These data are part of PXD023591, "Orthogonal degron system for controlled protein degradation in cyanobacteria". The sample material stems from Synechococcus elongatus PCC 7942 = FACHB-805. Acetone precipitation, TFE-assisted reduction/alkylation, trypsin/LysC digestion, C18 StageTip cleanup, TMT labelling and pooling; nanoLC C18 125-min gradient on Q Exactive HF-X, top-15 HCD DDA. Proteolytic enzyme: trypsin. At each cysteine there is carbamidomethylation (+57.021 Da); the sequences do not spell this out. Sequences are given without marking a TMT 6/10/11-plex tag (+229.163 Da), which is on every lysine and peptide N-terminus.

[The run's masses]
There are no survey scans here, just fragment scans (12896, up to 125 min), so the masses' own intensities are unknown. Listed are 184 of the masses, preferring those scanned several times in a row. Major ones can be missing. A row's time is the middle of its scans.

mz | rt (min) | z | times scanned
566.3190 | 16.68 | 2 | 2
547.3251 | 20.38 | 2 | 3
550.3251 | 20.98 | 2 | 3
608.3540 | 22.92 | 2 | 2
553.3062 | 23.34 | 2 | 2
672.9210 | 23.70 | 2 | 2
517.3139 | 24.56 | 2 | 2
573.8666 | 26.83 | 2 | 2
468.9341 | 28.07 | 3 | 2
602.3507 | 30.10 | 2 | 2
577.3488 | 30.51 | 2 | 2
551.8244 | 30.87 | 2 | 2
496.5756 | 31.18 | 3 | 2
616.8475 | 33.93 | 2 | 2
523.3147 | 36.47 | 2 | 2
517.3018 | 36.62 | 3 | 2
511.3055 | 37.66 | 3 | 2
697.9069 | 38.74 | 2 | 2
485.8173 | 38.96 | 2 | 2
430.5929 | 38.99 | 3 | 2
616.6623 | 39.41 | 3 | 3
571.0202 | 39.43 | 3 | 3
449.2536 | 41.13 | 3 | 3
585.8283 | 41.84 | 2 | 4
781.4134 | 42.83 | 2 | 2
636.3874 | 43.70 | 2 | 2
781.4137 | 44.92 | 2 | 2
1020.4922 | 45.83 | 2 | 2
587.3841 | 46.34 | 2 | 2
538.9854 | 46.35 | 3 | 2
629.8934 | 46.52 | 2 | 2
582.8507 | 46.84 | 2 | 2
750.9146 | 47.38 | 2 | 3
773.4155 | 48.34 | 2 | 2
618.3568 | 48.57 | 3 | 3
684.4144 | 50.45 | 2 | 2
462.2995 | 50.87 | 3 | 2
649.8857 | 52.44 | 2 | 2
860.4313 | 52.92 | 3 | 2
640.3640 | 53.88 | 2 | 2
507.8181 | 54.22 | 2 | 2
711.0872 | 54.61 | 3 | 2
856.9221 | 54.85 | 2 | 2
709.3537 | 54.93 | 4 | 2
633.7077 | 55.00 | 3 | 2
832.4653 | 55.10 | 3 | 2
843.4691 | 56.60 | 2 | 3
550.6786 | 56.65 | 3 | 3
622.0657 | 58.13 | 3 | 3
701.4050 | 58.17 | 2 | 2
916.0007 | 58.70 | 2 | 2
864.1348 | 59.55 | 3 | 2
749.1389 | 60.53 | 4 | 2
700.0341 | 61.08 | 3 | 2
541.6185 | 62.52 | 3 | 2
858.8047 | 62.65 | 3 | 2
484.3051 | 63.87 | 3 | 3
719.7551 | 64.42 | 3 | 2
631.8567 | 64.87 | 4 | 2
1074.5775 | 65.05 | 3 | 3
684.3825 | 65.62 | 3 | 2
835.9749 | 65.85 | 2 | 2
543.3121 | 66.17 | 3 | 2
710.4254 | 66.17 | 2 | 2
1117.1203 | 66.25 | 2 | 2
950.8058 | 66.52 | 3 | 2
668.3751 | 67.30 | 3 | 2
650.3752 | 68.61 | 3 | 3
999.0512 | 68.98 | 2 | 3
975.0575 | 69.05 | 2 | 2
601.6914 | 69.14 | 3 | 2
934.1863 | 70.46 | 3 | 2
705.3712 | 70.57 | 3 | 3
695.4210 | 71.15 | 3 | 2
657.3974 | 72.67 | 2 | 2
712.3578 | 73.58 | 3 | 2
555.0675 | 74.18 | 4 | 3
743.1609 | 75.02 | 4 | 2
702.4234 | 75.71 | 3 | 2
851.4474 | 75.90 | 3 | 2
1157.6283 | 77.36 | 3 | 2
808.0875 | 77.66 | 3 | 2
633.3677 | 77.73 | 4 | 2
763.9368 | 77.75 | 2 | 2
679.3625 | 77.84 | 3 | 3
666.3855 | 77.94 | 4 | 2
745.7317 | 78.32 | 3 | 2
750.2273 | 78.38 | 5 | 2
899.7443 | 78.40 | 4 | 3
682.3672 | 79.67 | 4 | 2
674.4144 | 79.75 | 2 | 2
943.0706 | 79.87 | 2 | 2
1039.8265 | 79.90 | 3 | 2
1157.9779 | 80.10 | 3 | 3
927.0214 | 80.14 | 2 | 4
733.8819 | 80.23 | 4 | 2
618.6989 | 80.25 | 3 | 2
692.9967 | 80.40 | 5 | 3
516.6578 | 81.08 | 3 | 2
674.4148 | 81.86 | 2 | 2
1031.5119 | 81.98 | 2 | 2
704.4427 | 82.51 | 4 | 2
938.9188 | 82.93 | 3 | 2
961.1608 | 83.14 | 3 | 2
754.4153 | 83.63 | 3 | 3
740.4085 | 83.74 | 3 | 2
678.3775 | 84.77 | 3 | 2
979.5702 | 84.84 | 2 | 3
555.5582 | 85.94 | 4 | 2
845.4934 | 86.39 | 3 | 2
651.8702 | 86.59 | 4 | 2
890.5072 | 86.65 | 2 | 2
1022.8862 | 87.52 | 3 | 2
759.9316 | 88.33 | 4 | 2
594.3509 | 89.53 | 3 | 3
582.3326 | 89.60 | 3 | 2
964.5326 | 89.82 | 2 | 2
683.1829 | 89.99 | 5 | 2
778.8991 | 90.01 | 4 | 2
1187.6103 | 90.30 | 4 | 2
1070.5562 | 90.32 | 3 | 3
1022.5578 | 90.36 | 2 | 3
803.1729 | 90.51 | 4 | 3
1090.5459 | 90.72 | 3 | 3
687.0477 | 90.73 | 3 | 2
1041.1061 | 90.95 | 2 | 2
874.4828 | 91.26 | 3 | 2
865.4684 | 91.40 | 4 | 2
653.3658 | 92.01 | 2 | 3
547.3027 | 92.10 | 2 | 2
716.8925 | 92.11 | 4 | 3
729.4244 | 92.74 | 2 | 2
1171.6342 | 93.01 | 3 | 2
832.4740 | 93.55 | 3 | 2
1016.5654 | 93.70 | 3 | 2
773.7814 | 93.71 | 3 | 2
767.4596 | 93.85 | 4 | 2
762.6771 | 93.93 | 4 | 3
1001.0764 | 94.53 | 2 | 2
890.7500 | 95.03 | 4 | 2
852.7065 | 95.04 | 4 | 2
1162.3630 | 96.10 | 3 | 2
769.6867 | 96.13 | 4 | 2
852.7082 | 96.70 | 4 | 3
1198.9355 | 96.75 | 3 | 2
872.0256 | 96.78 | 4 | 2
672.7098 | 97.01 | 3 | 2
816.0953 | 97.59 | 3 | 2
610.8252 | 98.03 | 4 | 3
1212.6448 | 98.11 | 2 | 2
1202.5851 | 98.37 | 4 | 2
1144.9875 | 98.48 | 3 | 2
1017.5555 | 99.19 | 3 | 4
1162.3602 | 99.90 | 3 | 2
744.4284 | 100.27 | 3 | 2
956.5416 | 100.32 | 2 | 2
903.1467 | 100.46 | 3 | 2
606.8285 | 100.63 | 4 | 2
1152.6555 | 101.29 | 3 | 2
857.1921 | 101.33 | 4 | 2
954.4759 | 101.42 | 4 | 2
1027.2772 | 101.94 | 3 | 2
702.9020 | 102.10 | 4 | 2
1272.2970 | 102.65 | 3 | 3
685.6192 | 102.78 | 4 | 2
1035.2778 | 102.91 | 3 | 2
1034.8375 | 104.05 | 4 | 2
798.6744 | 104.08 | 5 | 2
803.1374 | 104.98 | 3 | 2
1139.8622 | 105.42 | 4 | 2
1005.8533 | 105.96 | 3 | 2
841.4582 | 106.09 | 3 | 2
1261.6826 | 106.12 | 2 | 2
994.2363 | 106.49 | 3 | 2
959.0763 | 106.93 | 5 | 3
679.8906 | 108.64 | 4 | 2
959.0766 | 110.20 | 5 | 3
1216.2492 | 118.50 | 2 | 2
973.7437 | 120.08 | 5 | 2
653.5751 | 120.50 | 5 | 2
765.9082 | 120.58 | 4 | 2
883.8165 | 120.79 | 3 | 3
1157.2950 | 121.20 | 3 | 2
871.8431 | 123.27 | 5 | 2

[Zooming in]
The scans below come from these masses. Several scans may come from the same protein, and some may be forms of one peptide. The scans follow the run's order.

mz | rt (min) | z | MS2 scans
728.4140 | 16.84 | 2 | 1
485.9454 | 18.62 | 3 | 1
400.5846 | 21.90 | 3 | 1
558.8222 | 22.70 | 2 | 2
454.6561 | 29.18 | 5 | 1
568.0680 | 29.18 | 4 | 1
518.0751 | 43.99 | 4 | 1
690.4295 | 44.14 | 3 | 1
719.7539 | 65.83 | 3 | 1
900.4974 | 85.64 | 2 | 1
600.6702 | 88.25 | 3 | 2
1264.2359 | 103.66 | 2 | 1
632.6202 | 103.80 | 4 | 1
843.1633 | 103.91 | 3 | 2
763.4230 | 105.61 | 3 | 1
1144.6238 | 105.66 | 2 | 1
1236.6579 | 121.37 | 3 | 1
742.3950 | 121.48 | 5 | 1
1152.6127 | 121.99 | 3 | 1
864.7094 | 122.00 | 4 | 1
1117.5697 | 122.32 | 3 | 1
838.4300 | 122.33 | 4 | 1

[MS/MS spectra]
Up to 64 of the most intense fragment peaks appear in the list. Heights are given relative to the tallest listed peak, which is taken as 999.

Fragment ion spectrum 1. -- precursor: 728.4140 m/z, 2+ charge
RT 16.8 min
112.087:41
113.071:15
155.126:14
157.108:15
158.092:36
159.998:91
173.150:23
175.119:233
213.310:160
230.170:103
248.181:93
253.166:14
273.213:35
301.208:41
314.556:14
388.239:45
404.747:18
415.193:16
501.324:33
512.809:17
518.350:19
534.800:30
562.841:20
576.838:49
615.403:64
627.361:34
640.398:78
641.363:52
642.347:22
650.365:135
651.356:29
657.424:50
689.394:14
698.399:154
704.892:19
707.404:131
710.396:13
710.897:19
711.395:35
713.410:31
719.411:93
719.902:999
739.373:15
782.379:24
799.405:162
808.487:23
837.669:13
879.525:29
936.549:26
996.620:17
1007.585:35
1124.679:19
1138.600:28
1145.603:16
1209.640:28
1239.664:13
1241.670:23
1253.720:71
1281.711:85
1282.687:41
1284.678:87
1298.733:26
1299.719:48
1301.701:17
Top candidate: ASLRPAAGAQER
How sure: 0.99
What each peak is:
112.087,immonium R-NH3
157.108,y1-H2O
158.092,y1-NH3
175.119,y1
230.170,whole tag
273.213,a1
301.208,b1
388.239,b2
404.747,b6-NH3++
415.193,y3-NH3
501.324,b3
512.809,b9++
534.800,y10++
576.838,b10++
640.398,b4-NH3
641.363,b11++
657.424,b4
719.411,prec-H2O++
719.902,prec-NH3++
782.379,y8-NH3
799.405,y8
808.487,b6-NH3
879.525,b7-NH3
936.549,b8-NH3
1007.585,b9-NH3
1138.600,y11-NH3
1253.720,a11
1281.711,b11

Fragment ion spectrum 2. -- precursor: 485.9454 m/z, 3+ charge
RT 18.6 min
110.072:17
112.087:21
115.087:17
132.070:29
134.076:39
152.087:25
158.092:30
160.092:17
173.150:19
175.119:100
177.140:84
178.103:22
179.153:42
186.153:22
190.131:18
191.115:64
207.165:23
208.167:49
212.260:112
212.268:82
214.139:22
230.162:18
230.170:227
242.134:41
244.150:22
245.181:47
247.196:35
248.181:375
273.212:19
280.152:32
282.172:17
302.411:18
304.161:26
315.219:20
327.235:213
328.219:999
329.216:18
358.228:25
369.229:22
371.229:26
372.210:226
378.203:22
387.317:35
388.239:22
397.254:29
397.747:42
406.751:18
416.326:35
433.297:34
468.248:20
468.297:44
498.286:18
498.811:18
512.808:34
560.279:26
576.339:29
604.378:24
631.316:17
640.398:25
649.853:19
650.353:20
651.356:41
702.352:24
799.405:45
Same neutral mass as scan 1, in a different charge state, but 2 min later. Shared peaks include that scan's b2, b9++, y1 and y8.
Top candidate: ASLRPAAGAQER
How sure: 0.90
What each peak is:
112.087,immonium R-NH3
158.092,y1-NH3
175.119,y1
230.170,whole tag
273.212,a1
304.161,y2
329.216,b4++
369.229,b5-NH3++
388.239,b2
512.808,b9++
560.279,y5
631.316,y6
640.398,b4-NH3
702.352,y7
799.405,y8

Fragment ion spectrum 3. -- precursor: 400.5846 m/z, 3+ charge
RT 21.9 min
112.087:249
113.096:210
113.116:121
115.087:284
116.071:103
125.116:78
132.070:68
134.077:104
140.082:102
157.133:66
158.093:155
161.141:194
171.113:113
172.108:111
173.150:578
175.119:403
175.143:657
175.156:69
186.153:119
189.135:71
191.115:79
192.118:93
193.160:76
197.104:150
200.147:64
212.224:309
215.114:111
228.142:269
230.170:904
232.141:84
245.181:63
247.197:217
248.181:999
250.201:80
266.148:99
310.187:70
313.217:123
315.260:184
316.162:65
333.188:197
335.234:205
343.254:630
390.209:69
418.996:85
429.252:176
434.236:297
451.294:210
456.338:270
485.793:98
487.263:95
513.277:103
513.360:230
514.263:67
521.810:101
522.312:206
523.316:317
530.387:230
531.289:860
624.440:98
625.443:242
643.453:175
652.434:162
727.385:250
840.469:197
Top candidate: LLGRPTTGR
How sure: 0.99
What each peak is:
112.087,immonium R-NH3
158.093,y1-NH3
175.119,y1
215.114,y2-NH3
230.170,whole tag
232.141,y2
266.148,y5++
315.260,a1
316.162,y3-NH3
333.188,y3
335.234,b4++
343.254,b1
429.252,y8++
434.236,y4
456.338,b2
513.277,y5-H2O
513.360,b3
514.263,y5-NH3
531.289,y5
652.434,b4-NH3
727.385,y7-NH3
840.469,y8-NH3

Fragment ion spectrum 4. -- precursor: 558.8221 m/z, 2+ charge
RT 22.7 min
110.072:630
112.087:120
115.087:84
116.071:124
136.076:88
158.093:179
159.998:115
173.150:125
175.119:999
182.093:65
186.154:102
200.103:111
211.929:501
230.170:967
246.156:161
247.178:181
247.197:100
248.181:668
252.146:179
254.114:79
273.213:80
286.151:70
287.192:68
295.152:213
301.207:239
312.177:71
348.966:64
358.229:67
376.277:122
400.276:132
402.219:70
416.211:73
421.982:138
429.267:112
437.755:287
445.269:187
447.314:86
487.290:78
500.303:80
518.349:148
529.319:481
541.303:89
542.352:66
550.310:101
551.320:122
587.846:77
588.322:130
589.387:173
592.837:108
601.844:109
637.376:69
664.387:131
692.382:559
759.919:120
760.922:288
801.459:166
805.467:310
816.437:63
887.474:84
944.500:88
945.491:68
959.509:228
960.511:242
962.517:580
Top candidate: AVEYIHR
How sure: 0.99
What each peak is:
110.072,immonium H
112.087,immonium R-NH3
136.076,immonium Y
158.093,y1-NH3
175.119,y1
230.170,whole tag
273.213,a1
286.151,y4-NH3++
295.152,y2-NH3
301.207,b1
312.177,y2
400.276,b2
529.319,b3
550.310,prec-NH3++
588.322,y4
664.387,a4
692.382,b4
805.467,b5
816.437,y6

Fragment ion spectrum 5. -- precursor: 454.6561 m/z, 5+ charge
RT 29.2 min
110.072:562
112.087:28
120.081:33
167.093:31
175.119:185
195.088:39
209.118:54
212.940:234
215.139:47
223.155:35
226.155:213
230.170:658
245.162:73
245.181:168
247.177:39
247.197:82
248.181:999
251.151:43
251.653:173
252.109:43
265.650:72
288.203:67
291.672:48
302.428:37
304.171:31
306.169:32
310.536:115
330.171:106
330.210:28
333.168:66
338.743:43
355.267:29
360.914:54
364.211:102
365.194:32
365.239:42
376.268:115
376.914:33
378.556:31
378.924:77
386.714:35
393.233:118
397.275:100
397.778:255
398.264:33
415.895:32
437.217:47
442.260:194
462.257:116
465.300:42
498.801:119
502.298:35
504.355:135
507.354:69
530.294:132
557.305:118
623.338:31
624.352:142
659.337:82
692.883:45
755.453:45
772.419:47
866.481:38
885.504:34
Top candidate: YHELLHGGHIGLRPGVER
How sure: 0.99
What each peak is:
110.072,immonium H
112.087,immonium R-NH3
175.119,y1
230.170,whole tag
252.109,int(HGG)
265.650,b2++
330.171,b3++
365.194,int(LHGG)
365.239,a1
378.556,y10+++
386.714,b4++
393.233,b1
442.260,y8++
462.257,y13+++
498.801,y9++
502.298,a2
530.294,b2
557.305,y5
624.352,y12++
659.337,b3
692.883,y13++
772.419,b4
866.481,y8-NH3
885.504,b5

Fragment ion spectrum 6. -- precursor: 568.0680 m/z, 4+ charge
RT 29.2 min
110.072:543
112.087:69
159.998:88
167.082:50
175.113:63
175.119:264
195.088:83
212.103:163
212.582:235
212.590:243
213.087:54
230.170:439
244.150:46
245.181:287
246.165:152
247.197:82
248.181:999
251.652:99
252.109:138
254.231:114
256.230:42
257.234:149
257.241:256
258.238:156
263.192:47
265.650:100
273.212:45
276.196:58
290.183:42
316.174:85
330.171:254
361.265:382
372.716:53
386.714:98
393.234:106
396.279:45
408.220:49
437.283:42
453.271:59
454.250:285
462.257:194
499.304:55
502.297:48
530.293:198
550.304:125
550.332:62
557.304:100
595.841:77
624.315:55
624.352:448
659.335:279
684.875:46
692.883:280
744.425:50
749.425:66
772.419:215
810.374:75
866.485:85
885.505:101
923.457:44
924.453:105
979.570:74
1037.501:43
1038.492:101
The same neutral mass as scan 5, at another charge and at about the same time. The peaks in common include that scan's b4, b4++, b5, y1, y5, y12++, y13++ and y13+++.
Top candidate: YHELLHGGHIGLRPGVER
How sure: 0.99
What each peak is:
110.072,immonium H
112.087,immonium R-NH3
175.119,y1
230.170,whole tag
252.109,int(HGG)
265.650,b2++
330.171,b3++
386.714,b4++
393.234,b1
462.257,y13+++
502.297,a2
530.293,b2
557.304,y5
595.841,y11++
624.352,y12++
659.335,b3
684.875,b10-H2O++
692.883,y13++
744.425,a4
749.425,y14++
772.419,b4
866.485,y8-NH3
885.505,b5
979.570,y9-NH3

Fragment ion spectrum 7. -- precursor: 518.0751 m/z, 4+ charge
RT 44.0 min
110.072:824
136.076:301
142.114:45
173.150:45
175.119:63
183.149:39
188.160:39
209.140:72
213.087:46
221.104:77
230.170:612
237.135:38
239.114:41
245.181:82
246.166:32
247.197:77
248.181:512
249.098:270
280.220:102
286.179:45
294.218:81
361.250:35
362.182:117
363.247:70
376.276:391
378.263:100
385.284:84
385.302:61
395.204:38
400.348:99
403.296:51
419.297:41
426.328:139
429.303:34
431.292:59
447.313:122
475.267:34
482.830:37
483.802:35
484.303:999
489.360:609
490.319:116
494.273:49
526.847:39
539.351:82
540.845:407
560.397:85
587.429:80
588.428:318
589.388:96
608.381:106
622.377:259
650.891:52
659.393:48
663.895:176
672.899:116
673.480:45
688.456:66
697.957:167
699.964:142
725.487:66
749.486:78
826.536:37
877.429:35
Top candidate: KPAPDIYTHVLK
How sure: 0.99
What each peak is:
110.072,immonium H
136.076,immonium Y
209.140,int(HV-CO)
213.087,int(PD)
221.104,int(TH-H2O)
230.170,whole tag
237.135,int(HV)
239.114,int(TH)
245.181,y2++
294.218,b1++
363.247,y4++
376.276,y1
378.263,b3++
484.303,b5++
489.360,y2
540.845,b6++
587.429,b1
588.428,y3
622.377,b7++
663.895,b8-H2O++
672.899,b8++
725.487,y4
826.536,y5

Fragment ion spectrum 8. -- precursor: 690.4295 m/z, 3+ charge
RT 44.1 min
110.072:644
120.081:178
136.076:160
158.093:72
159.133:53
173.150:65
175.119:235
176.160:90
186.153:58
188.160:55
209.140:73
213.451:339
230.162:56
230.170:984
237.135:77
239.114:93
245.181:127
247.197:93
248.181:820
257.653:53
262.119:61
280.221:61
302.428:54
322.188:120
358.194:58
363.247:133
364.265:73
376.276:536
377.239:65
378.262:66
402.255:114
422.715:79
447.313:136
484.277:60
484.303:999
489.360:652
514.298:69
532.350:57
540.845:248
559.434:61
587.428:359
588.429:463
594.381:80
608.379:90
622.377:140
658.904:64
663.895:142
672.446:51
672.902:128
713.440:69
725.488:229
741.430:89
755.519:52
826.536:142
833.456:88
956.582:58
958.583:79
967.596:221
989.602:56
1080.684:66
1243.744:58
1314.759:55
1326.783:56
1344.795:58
Same neutral mass as scan 7, at another charge and at about the same time. The peaks in common include scan 7's b8++, y1, y2, y2++, y3, y4, y4++ and y5.
Top candidate: KPAPDIYTHVLK
How sure: 0.99
What each peak is:
110.072,immonium H
136.076,immonium Y
209.140,int(HV-CO)
230.170,whole tag
237.135,int(HV)
239.114,int(TH)
245.181,y2++
363.247,y4++
376.276,y1
378.262,b3++
484.303,b5++
489.360,y2
540.845,b6++
559.434,a1
587.428,b1
588.429,y3
622.377,b7++
663.895,b8-H2O++
672.902,b8++
725.488,y4
741.430,b9++
755.519,b3
826.536,y5
967.596,b5
989.602,y6
1080.684,b6
1243.744,b7
1314.759,y9
1326.783,b8-H2O
1344.795,b8

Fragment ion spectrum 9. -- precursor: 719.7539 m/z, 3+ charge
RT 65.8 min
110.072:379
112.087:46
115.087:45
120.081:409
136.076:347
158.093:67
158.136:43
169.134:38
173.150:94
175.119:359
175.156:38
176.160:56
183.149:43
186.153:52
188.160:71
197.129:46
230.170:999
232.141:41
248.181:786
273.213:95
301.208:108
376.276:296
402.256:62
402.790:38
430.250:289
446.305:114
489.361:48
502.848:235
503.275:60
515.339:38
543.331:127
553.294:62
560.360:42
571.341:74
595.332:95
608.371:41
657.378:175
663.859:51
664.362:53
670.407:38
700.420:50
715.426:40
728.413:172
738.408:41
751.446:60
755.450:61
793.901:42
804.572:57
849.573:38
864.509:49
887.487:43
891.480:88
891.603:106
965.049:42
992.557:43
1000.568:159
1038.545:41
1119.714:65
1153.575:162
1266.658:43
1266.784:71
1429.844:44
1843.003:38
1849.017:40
Top candidate: AEINAYFDISAKK
How sure: 0.99
What each peak is:
120.081,immonium F
136.076,immonium Y
230.170,whole tag
273.213,a1
301.208,b1
376.276,y1
402.256,a2
402.790,y3++
430.250,b2
446.305,y4++
502.848,y5++
515.339,a3
543.331,b3
560.360,y6++
657.378,b4
700.420,a5
715.426,y8++
728.413,b5
804.572,y3
864.509,y11++
891.480,b6
891.603,y4
1038.545,b7
1119.714,y6
1153.575,b8
1266.658,b9
1266.784,y7
1429.844,y8

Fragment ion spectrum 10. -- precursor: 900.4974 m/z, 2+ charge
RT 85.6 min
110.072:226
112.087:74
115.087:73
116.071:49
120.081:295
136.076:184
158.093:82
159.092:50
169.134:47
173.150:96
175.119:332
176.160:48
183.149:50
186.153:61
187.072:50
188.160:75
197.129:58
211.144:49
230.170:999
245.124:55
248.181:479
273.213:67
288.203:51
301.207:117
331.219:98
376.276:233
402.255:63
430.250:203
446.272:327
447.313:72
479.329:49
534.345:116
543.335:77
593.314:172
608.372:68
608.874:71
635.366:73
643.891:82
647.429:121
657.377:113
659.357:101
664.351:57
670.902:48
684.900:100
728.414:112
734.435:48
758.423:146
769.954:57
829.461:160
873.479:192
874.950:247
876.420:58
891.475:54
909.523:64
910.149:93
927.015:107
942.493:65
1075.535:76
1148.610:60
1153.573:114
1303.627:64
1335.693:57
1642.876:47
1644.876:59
Compared with scan 9, the neutral mass is about 357.26 Da lighter. Recurring here: scan 9's b1, b2, b3, b4, b5, b6, b8 and y1. Moved by the same mass: that scan's y3 to 447.313 (y2 here), y4 to 534.345 (y3 here), y7 to 909.523 (y6 here).
Top candidate: AEINAYFDISAK
How sure: 0.99
What each peak is:
120.081,immonium F
136.076,immonium Y
230.170,whole tag
273.213,a1
301.207,b1
376.276,y1
402.255,a2
430.250,b2
447.313,y2
534.345,y3
543.335,b3
647.429,y4
657.377,b4
728.414,b5
891.475,b6
909.523,y6
1153.573,b8
Probable second peptide in the scan: TFDAFTKVVAQADARGEFLSDAQLDALSR/4 at m/z 900.98, with y1 175.119, y4 446.272, b3 593.314, b4 664.351, y8 873.479, y10 1075.535, y12 1335.693

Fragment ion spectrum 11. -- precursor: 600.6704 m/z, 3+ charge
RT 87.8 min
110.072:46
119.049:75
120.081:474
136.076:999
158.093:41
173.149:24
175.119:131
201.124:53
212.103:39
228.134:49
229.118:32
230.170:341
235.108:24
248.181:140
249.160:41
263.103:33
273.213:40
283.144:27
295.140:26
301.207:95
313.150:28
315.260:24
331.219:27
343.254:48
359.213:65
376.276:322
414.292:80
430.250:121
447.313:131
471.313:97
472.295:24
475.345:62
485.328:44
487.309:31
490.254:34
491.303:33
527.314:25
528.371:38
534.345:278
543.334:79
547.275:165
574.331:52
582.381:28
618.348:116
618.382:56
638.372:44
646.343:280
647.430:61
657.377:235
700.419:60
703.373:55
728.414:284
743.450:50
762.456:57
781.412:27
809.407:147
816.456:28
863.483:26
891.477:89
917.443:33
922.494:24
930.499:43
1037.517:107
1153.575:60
Same neutral mass as scan 10, in a different charge state, but 2 min later. The peaks in common include scan 10's b4, b5, b6, b8, y1, y2, y3 and y4.
Top candidate: AEINAYFDISAK
How sure: 0.99
What each peak is:
120.081,immonium F
136.076,immonium Y
201.124,int(IS)
228.134,int(IN)
229.118,int(DI)
230.170,whole tag
235.108,int(AY)
263.103,int(FD)
273.213,a1
301.207,b1
376.276,y1
430.250,b2
447.313,y2
534.345,y3
543.334,b3
647.430,y4
657.377,b4
700.419,a5
728.414,b5
762.456,y5
863.483,a6
891.477,b6
1153.575,b8

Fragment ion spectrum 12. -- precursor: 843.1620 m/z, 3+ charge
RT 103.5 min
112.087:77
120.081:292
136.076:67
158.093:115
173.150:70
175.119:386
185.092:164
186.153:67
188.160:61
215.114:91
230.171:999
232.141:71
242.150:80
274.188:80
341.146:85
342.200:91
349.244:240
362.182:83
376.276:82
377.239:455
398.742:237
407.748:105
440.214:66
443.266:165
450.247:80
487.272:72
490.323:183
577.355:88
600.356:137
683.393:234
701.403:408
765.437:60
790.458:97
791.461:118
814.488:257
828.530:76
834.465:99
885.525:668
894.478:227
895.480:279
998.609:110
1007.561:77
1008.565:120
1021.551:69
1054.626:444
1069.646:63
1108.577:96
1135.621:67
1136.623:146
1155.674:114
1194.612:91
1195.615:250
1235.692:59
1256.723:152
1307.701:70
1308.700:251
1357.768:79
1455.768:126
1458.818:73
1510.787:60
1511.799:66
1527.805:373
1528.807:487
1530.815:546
Top candidate: EAGLTLAIATTTTPENVLTLLR
How sure: 0.99
What each peak is:
112.087,immonium R-NH3
158.093,y1-NH3
175.119,y1
230.171,whole tag
242.150,int(AGL)
341.146,int(PEN)
440.214,int(PENV)
487.272,b3
600.356,b4
683.393,b5-H2O
701.403,b5
765.437,y14++
814.488,b6
828.530,y7
885.525,b7
998.609,b8
1054.626,y9
1069.646,b9
1155.674,y10
1256.723,y11
1357.768,y12
1458.818,y13
Probable second peptide in the scan: FLSSTELQVAFGR/2 at m/z 842.47, with y2 232.141, y4 450.247, b2 490.323, b3 577.355, y7 790.458, b6 894.478, b7 1007.561, b8 1135.621, y11 1194.612, y12 1307.701

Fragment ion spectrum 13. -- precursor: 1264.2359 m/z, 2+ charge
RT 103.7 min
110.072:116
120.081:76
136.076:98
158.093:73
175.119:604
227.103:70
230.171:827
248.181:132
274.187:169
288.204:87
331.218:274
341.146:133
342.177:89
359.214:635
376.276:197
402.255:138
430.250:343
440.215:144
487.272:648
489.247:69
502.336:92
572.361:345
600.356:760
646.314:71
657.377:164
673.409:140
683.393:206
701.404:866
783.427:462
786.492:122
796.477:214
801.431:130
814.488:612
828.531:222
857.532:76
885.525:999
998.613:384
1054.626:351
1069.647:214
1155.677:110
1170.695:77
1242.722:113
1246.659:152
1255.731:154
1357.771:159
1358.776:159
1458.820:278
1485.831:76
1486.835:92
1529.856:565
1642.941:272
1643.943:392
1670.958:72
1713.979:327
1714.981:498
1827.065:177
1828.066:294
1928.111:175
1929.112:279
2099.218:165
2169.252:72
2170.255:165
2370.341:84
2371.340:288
The same neutral mass as scan 12, at another charge and at about the same time. The peaks in common include that scan's b8, b9, y1, y7, y9, y10, y12 and y13.
Top candidate: EAGLTLAIATTTTPENVLTLLR
How sure: 0.99
What each peak is:
158.093,y1-NH3
175.119,y1
227.103,int(PE)
230.171,whole tag
288.204,y2
331.218,a1
341.146,int(PEN)
359.214,b1
402.255,a2
430.250,b2
440.215,int(PENV)
487.272,b3
502.336,y4
572.361,a4
600.356,b4
673.409,a5
683.393,b5-H2O
701.404,b5
786.492,a6
796.477,b6-H2O
814.488,b6
828.531,y7
857.532,a7
885.525,b7
998.613,b8
1054.626,y9
1069.647,b9
1155.677,y10
1170.695,b10
1255.731,prec-NH3++
1357.771,y12
1358.776,y12 iso1
1458.820,y13
1529.856,y14
1642.941,y15
1643.943,y15 iso1
1713.979,y16
1714.981,y16 iso1
1827.065,y17
1828.066,y17 iso1
1928.111,y18
1929.112,y18 iso1
2169.252,y21
2170.255,y21 iso1

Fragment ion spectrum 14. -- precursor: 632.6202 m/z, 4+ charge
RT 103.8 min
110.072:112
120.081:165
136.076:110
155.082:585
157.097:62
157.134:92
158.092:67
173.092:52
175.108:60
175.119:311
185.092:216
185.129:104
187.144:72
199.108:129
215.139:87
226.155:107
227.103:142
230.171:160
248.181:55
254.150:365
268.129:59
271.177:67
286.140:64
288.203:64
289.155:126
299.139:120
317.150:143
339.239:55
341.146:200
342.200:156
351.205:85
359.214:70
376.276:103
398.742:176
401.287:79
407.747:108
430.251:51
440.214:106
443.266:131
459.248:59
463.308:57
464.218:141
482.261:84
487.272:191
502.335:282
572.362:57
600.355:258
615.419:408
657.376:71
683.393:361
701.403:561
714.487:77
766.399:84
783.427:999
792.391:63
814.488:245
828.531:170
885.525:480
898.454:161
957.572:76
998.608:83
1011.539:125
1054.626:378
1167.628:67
Same neutral mass as scan 13, in a different charge state and at about the same time. Recurring here: that scan's b6, b7, b8, y1, y2, y4, y7 and y9.
Top candidate: EAGLTLAIATTTTPENVLTLLR
How sure: 0.99
What each peak is:
155.082,int(AT-H2O)
157.134,int(LA-CO)
158.092,y1-NH3
173.092,int(AT)
175.119,y1
185.129,int(LA)
187.144,int(LT-CO)
199.108,int(TP)
215.139,int(LT)
227.103,int(PE)
230.171,whole tag
271.177,y2-NH3
288.203,y2
341.146,int(PEN)
359.214,b1
401.287,y3
430.251,b2
440.214,int(PENV)
487.272,b3
502.335,y4
572.362,a4
600.355,b4
615.419,y5
683.393,b5-H2O
701.403,b5
714.487,y6
814.488,b6
828.531,y7
885.525,b7
957.572,y8
998.608,b8
1054.626,y9

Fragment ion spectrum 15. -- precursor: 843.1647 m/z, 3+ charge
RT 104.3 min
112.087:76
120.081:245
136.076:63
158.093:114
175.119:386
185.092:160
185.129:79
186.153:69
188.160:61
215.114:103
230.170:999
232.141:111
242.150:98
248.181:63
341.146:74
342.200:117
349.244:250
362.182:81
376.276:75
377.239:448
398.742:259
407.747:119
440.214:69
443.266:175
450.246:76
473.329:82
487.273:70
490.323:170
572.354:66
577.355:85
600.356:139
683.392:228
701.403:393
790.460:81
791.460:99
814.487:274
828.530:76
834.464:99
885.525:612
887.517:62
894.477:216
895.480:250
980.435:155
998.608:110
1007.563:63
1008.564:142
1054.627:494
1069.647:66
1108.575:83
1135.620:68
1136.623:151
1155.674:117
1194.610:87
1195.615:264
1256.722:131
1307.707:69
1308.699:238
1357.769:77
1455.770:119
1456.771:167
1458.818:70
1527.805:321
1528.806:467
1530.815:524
Same precursor as scan 12. Shared peaks include that scan's b9, y1, y7, y9, y10, y11, y12 and y13.
Top candidate: EAGLTLAIATTTTPENVLTLLR
How sure: 0.90
What each peak is:
112.087,immonium R-NH3
158.093,y1-NH3
175.119,y1
230.170,whole tag
242.150,int(AGL)
341.146,int(PEN)
440.214,int(PENV)
487.273,b3
600.356,b4
683.392,b5-H2O
701.403,b5
814.487,b6
828.530,y7
885.525,b7
998.608,b8
1054.627,y9
1069.647,b9
1155.674,y10
1256.722,y11
1357.769,y12
1458.818,y13

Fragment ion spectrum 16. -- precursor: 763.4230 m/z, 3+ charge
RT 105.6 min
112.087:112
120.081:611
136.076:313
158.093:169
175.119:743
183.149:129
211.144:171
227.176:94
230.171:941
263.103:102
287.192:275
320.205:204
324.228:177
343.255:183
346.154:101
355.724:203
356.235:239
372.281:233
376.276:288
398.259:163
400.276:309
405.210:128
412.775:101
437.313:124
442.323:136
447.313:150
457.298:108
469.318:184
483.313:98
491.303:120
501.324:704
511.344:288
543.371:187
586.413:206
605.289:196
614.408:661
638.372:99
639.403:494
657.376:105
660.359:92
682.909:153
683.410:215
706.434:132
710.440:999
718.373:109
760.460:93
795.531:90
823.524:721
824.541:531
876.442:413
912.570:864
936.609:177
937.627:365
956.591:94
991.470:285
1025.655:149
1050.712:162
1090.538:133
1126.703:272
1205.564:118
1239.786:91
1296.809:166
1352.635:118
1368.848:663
Top candidate: PALQALIFDVDGTLAETER
How sure: 0.90
What each peak is:
112.087,immonium R-NH3
120.081,immonium F
158.093,y1-NH3
175.119,y1
230.171,whole tag
398.259,b2
405.210,y3
511.344,b3
605.289,y5
639.403,b4
710.440,b5
718.373,y6
795.531,a6
823.524,b6
876.442,y8
936.609,b7
991.470,y9
1090.538,y10
1205.564,y11
1352.635,y12

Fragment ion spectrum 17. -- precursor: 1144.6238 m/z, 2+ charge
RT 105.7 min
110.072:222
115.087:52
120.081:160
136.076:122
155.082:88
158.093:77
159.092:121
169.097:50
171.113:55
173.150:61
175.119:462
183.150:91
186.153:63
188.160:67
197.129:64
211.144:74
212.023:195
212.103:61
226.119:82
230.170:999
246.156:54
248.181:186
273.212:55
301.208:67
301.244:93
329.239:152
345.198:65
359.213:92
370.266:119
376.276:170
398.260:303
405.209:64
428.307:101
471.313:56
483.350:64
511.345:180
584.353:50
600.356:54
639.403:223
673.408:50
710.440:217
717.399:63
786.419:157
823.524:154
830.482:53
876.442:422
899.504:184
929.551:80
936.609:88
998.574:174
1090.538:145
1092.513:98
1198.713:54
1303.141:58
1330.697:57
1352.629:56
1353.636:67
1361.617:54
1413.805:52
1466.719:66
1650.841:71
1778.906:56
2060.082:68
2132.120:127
The same neutral mass as scan 16, at another charge and at about the same time. Shared peaks include scan 16's b5, b6, b7, y1, y3, y8, y10 and y12.
Top candidate: PALQALIFDVDGTLAETER
How sure: 0.99
What each peak is:
120.081,immonium F
158.093,y1-NH3
175.119,y1
230.170,whole tag
370.266,a2
398.260,b2
405.209,y3
483.350,a3
511.345,b3
639.403,b4
710.440,b5
823.524,b6
876.442,y8
936.609,b7
1090.538,y10
1198.713,b9
1352.629,y12
1353.636,y12 iso1

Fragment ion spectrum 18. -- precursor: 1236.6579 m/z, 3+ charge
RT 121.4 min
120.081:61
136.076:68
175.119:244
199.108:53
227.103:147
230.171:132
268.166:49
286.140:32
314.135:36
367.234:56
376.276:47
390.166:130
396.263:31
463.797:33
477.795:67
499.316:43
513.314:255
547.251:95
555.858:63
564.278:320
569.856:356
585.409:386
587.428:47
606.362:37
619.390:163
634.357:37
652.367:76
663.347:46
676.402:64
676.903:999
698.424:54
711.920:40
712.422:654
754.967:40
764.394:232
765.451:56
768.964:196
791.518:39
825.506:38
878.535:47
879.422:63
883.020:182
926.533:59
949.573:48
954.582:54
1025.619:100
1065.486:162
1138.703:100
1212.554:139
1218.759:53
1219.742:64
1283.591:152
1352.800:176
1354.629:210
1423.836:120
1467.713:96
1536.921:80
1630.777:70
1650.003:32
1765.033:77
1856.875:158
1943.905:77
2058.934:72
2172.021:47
Top candidate: KGFYALVDAILDSPEYIAAFGEDTVPYER
How sure: 0.90
What each peak is:
120.081,immonium F
136.076,immonium Y
175.119,y1
199.108,int(PE-CO)
227.103,int(PE)
230.171,whole tag
286.140,int(VDA)
314.135,int(SPE)
390.166,int(PEY)
396.263,b3++
477.795,b4++
513.314,b5++
547.251,y4-NH3
564.278,y4
569.856,b6++
587.428,b1
619.390,b7++
663.347,y5
676.903,b8++
712.422,b9++
764.394,y6
768.964,b10++
791.518,b3
825.506,b11++
879.422,y7
883.020,b12++
926.533,b13++
954.582,b4
1025.619,b5
1065.486,y9
1138.703,b6
1212.554,y10
1283.591,y11
1352.800,b8
1354.629,y12
1423.836,b9
1467.713,y13
1536.921,b10
1630.777,y14
1650.003,b11
1765.033,b12
1856.875,y16
1943.905,y17
2058.934,y18
2172.021,y19

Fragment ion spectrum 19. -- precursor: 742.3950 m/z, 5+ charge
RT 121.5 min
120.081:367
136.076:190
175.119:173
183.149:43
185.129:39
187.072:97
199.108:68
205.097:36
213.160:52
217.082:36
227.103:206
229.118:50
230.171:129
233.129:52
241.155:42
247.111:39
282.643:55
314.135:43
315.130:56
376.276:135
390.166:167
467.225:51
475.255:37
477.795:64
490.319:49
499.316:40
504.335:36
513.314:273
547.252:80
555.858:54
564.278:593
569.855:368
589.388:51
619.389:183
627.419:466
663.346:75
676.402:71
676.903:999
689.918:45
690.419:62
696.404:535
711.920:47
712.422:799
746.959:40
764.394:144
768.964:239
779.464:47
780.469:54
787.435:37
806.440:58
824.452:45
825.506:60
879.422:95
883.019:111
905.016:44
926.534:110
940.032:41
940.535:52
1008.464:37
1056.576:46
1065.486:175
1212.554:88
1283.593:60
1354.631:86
Same neutral mass as scan 18, at another charge and at about the same time. Shared peaks include scan 18's y4, y5, y6, y7, y9, y10, y11 and y12.
Top candidate: KGFYALVDAILDSPEYIAAFGEDTVPYER
How sure: 0.99
What each peak is:
120.081,immonium F
136.076,immonium Y
175.119,y1
185.129,int(AL)
187.072,int(DA)
199.108,int(PE-CO)
205.097,int(GF)
213.160,int(LV)
217.082,int(DT)
227.103,int(PE)
229.118,int(LD)
230.171,whole tag
282.643,y4++
314.135,int(SPE)
390.166,int(PEY)
467.225,y3
477.795,b4++
513.314,b5++
547.252,y4-NH3
564.278,y4
569.855,b6++
619.389,b7++
627.419,b2-NH3
663.346,y5
676.903,b8++
712.422,b9++
764.394,y6
768.964,b10++
825.506,b11++
879.422,y7
883.019,b12++
926.534,b13++
1008.464,y8
1065.486,y9
1212.554,y10
1283.593,y11
1354.631,y12

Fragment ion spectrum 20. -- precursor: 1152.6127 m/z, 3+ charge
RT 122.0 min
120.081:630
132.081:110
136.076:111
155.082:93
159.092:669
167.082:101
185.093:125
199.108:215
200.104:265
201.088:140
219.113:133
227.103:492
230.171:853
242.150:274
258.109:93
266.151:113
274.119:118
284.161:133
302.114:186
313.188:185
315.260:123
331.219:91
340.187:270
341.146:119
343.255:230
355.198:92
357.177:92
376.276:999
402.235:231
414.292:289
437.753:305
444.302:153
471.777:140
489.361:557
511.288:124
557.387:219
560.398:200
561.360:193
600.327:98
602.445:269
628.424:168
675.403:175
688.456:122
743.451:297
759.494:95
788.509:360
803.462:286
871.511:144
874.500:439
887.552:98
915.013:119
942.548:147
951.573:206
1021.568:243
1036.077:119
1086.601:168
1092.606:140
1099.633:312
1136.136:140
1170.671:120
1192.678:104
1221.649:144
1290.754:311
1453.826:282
Top candidate: IAFNQAFAEAGLDWDWTPELYGELLK
How sure: 0.90
What each peak is:
120.081,immonium F
136.076,immonium Y
159.092,immonium W
199.108,int(TP)
200.104,int(QA)
201.088,int(AE)
219.113,int(AF)
227.103,int(PE)
230.171,whole tag
242.150,int(AGL)
258.109,int(EAG)
274.119,int(DW-CO)
302.114,int(DW)
315.260,a1
340.187,int(PEL)
343.255,b1
357.177,int(AGLD)
376.276,y1
414.292,b2
489.361,y2
561.360,b3
602.445,y3
675.403,b4
788.509,y5
803.462,b5
874.500,b6
951.573,y6
1021.568,b7
1092.606,b8
1221.649,b9
1290.754,y9
Probable second peptide in the scan: TLLADQAQESGQKLETVIQAFIQALPSVAPDQAQALK/4 at m/z 1152.91, with b2 444.302, b3 557.387, y3 560.398, b4 628.424, y4 688.456, b5 743.451, y5 759.494, b6 871.511, y6 887.552, b7 942.548, y8 1099.633, y9 1170.671, y12 1453.826

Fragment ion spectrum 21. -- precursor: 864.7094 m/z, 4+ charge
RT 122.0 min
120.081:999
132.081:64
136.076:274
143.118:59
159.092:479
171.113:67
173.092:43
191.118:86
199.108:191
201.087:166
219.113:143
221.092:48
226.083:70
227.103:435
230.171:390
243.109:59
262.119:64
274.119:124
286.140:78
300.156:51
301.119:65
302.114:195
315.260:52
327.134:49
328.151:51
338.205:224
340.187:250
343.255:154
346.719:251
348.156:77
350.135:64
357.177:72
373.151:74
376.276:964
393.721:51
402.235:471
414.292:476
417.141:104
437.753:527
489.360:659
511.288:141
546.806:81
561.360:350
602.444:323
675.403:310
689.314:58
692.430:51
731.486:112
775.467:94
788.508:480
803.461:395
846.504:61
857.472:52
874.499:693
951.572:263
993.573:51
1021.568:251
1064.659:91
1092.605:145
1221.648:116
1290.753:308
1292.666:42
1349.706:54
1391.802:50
Same neutral mass as scan 20, in a different charge state and at about the same time. Shared peaks include scan 20's b8, b9, y1, y2, y3, y5, y6 and y9.
Top candidate: IAFNQAFAEAGLDWDWTPELYGELLK
How sure: 0.99
What each peak is:
120.081,immonium F
136.076,immonium Y
143.118,int(GL-CO)
159.092,immonium W
171.113,int(GL)
173.092,int(AE-CO)
191.118,int(AF-CO)
199.108,int(TP)
201.087,int(AE)
219.113,int(AF)
221.092,int(YG)
227.103,int(PE)
230.171,whole tag
243.109,int(NQ)
262.119,int(FN)
274.119,int(DW-CO)
286.140,int(GLD)
300.156,int(GEL)
302.114,int(DW)
315.260,a1
328.151,int(TPE)
340.187,int(PEL)
343.255,b1
348.156,int(FAE)
350.135,int(YGE)
357.177,int(AGLD)
376.276,y1
414.292,b2
417.141,int(DWD)
489.360,y2
561.360,b3
602.444,y3
675.403,b4
689.314,int(PELYGE)
731.486,y4
775.467,a5
788.508,y5
803.461,b5
846.504,a6
857.472,b6-NH3
874.499,b6
951.572,y6
993.573,a7
1021.568,b7
1064.659,y7
1092.605,b8
1221.648,b9
1290.753,y9
1349.706,b11
1391.802,y10

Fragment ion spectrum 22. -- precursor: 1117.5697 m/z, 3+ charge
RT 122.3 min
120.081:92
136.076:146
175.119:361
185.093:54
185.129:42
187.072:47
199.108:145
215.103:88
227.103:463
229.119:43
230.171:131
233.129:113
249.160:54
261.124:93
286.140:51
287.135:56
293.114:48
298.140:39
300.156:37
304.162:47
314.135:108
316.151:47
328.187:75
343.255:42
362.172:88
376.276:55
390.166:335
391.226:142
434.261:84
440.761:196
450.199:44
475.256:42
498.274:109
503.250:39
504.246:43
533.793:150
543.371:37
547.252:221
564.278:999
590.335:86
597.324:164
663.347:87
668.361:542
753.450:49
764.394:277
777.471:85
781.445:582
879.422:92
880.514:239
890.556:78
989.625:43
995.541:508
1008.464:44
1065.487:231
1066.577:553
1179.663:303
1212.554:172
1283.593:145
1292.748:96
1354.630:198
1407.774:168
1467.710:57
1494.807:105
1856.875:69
Relative to scan 19, this peptide measures about 357.25 Da lighter. Recurring here: scan 19's y5, y6, y7, y8, y9, y10, y11 and y12.
Top candidate: GFYALVDAILDSPEYIAAFGEDTVPYER
How sure: 0.99
What each peak is:
120.081,immonium F
136.076,immonium Y
175.119,y1
185.093,int(SP)
185.129,int(AL)
187.072,int(DA)
199.108,int(PE-CO)
215.103,int(VD)
227.103,int(PE)
229.119,int(LD)
230.171,whole tag
233.129,int(PY-CO)
261.124,int(PY)
286.140,int(VDA)
287.135,y2-NH3
293.114,int(EY)
298.140,int(LDS-H2O)
300.156,int(DAI)
304.162,y2
314.135,int(SPE)
316.151,int(LDS)
328.187,int(LVD)
390.166,int(PEY)
434.261,b2
450.199,y3-NH3
503.250,int(PEYI)
547.252,y4-NH3
564.278,y4
597.324,b3
663.347,y5
668.361,b4
753.450,a5
764.394,y6
781.445,b5
879.422,y7
880.514,b6
995.541,b7
1008.464,y8
1065.487,y9
1066.577,b8
1179.663,b9
1212.554,y10
1283.593,y11
1292.748,b10
1354.630,y12
1407.774,b11
1467.710,y13
1494.807,b12
1856.875,y16

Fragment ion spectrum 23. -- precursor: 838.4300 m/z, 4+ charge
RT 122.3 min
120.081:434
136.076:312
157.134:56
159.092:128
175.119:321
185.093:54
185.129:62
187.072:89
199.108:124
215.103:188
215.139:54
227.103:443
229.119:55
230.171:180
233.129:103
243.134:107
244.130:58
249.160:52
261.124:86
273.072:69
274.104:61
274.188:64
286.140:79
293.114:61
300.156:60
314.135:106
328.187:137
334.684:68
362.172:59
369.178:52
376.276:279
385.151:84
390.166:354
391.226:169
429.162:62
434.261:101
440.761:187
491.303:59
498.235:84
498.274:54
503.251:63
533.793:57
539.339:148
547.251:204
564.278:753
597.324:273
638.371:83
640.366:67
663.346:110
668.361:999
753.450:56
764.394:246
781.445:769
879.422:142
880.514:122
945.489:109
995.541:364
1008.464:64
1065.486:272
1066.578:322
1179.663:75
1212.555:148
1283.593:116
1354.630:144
The same neutral mass as scan 22, at another charge and at about the same time. Shared peaks include scan 22's y5, y6, y7, y8, y9, y10, y11 and y12.
Top candidate: GFYALVDAILDSPEYIAAFGEDTVPYER
How sure: 0.90
What each peak is:
120.081,immonium F
136.076,immonium Y
157.134,int(AL-CO)
175.119,y1
185.093,int(SP)
185.129,int(AL)
187.072,int(DA)
199.108,int(PE-CO)
215.103,int(VD)
227.103,int(PE)
229.119,int(LD)
230.171,whole tag
233.129,int(PY-CO)
261.124,int(PY)
286.140,int(VDA)
293.114,int(EY)
300.156,int(DAI)
314.135,int(SPE)
328.187,int(LVD)
390.166,int(PEY)
429.162,int(DSPE)
434.261,b2
503.251,int(PEYI)
547.251,y4-NH3
564.278,y4
597.324,b3
640.366,a4
663.346,y5
668.361,b4
753.450,a5
764.394,y6
781.445,b5
879.422,y7
880.514,b6
995.541,b7
1008.464,y8
1065.486,y9
1066.578,b8
1179.663,b9
1212.555,y10
1283.593,y11
1354.630,y12

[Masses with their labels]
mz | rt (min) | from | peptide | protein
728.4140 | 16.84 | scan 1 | ASLRPAAGAQER | apcE
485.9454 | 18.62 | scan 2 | ASLRPAAGAQER | apcE
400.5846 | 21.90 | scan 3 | LLGRPTTGR | apcE
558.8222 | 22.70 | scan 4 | AVEYIHR | apcE
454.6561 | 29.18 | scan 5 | YHELLHGGHIGLRPGVER | HAD-superfamily hydrolase subfamily IA, variant 3 (Q31M04)
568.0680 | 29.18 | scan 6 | YHELLHGGHIGLRPGVER | HAD-superfamily hydrolase subfamily IA, variant 3 (Q31M04)
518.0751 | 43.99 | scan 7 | KPAPDIYTHVLK | HAD-superfamily hydrolase subfamily IA, variant 3 (Q31M04)
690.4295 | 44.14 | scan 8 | KPAPDIYTHVLK | HAD-superfamily hydrolase subfamily IA, variant 3 (Q31M04)
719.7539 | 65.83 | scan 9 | AEINAYFDISAKK | apcE
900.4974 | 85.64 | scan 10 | AEINAYFDISAK | apcE
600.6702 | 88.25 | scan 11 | AEINAYFDISAK | apcE
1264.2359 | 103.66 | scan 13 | EAGLTLAIATTTTPENVLTLLR | HAD-superfamily hydrolase subfamily IA, variant 3 (Q31M04)
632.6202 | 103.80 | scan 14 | EAGLTLAIATTTTPENVLTLLR | HAD-superfamily hydrolase subfamily IA, variant 3 (Q31M04)
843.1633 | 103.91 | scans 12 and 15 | EAGLTLAIATTTTPENVLTLLR | HAD-superfamily hydrolase subfamily IA, variant 3 (Q31M04)
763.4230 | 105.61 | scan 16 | PALQALIFDVDGTLAETER | HAD-superfamily hydrolase subfamily IA, variant 3 (Q31M04)
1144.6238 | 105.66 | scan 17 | PALQALIFDVDGTLAETER | HAD-superfamily hydrolase subfamily IA, variant 3 (Q31M04)
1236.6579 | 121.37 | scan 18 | KGFYALVDAILDSPEYIAAFGEDTVPYER | apcE
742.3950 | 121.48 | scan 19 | KGFYALVDAILDSPEYIAAFGEDTVPYER | apcE
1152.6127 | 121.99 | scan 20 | IAFNQAFAEAGLDWDWTPELYGELLK | HAD-superfamily hydrolase subfamily IA, variant 3 (Q31M04)
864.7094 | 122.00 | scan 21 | IAFNQAFAEAGLDWDWTPELYGELLK | HAD-superfamily hydrolase subfamily IA, variant 3 (Q31M04)
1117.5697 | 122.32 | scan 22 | GFYALVDAILDSPEYIAAFGEDTVPYER | apcE
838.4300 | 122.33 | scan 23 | GFYALVDAILDSPEYIAAFGEDTVPYER | apcE

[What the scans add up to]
- Scans 1, 2, 3, 4, 9, 10, 11, 18, 19, 22 and 23: 7 peptides of Phycobiliprotein ApcE (apcE, P28035). These scans cover residues 607-613, 615-664 and 687-698 of its 705 residues.
- Scans 5, 6, 7, 8, 12, 13, 14, 15, 16, 17, 20 and 21: 5 peptides of HAD-superfamily hydrolase subfamily IA, variant 3 (Synpcc7942_1885, Q31M04). These scans cover residues 2-20, 25-50, 90-107, 114-135 and 159-170 of its 255 residues.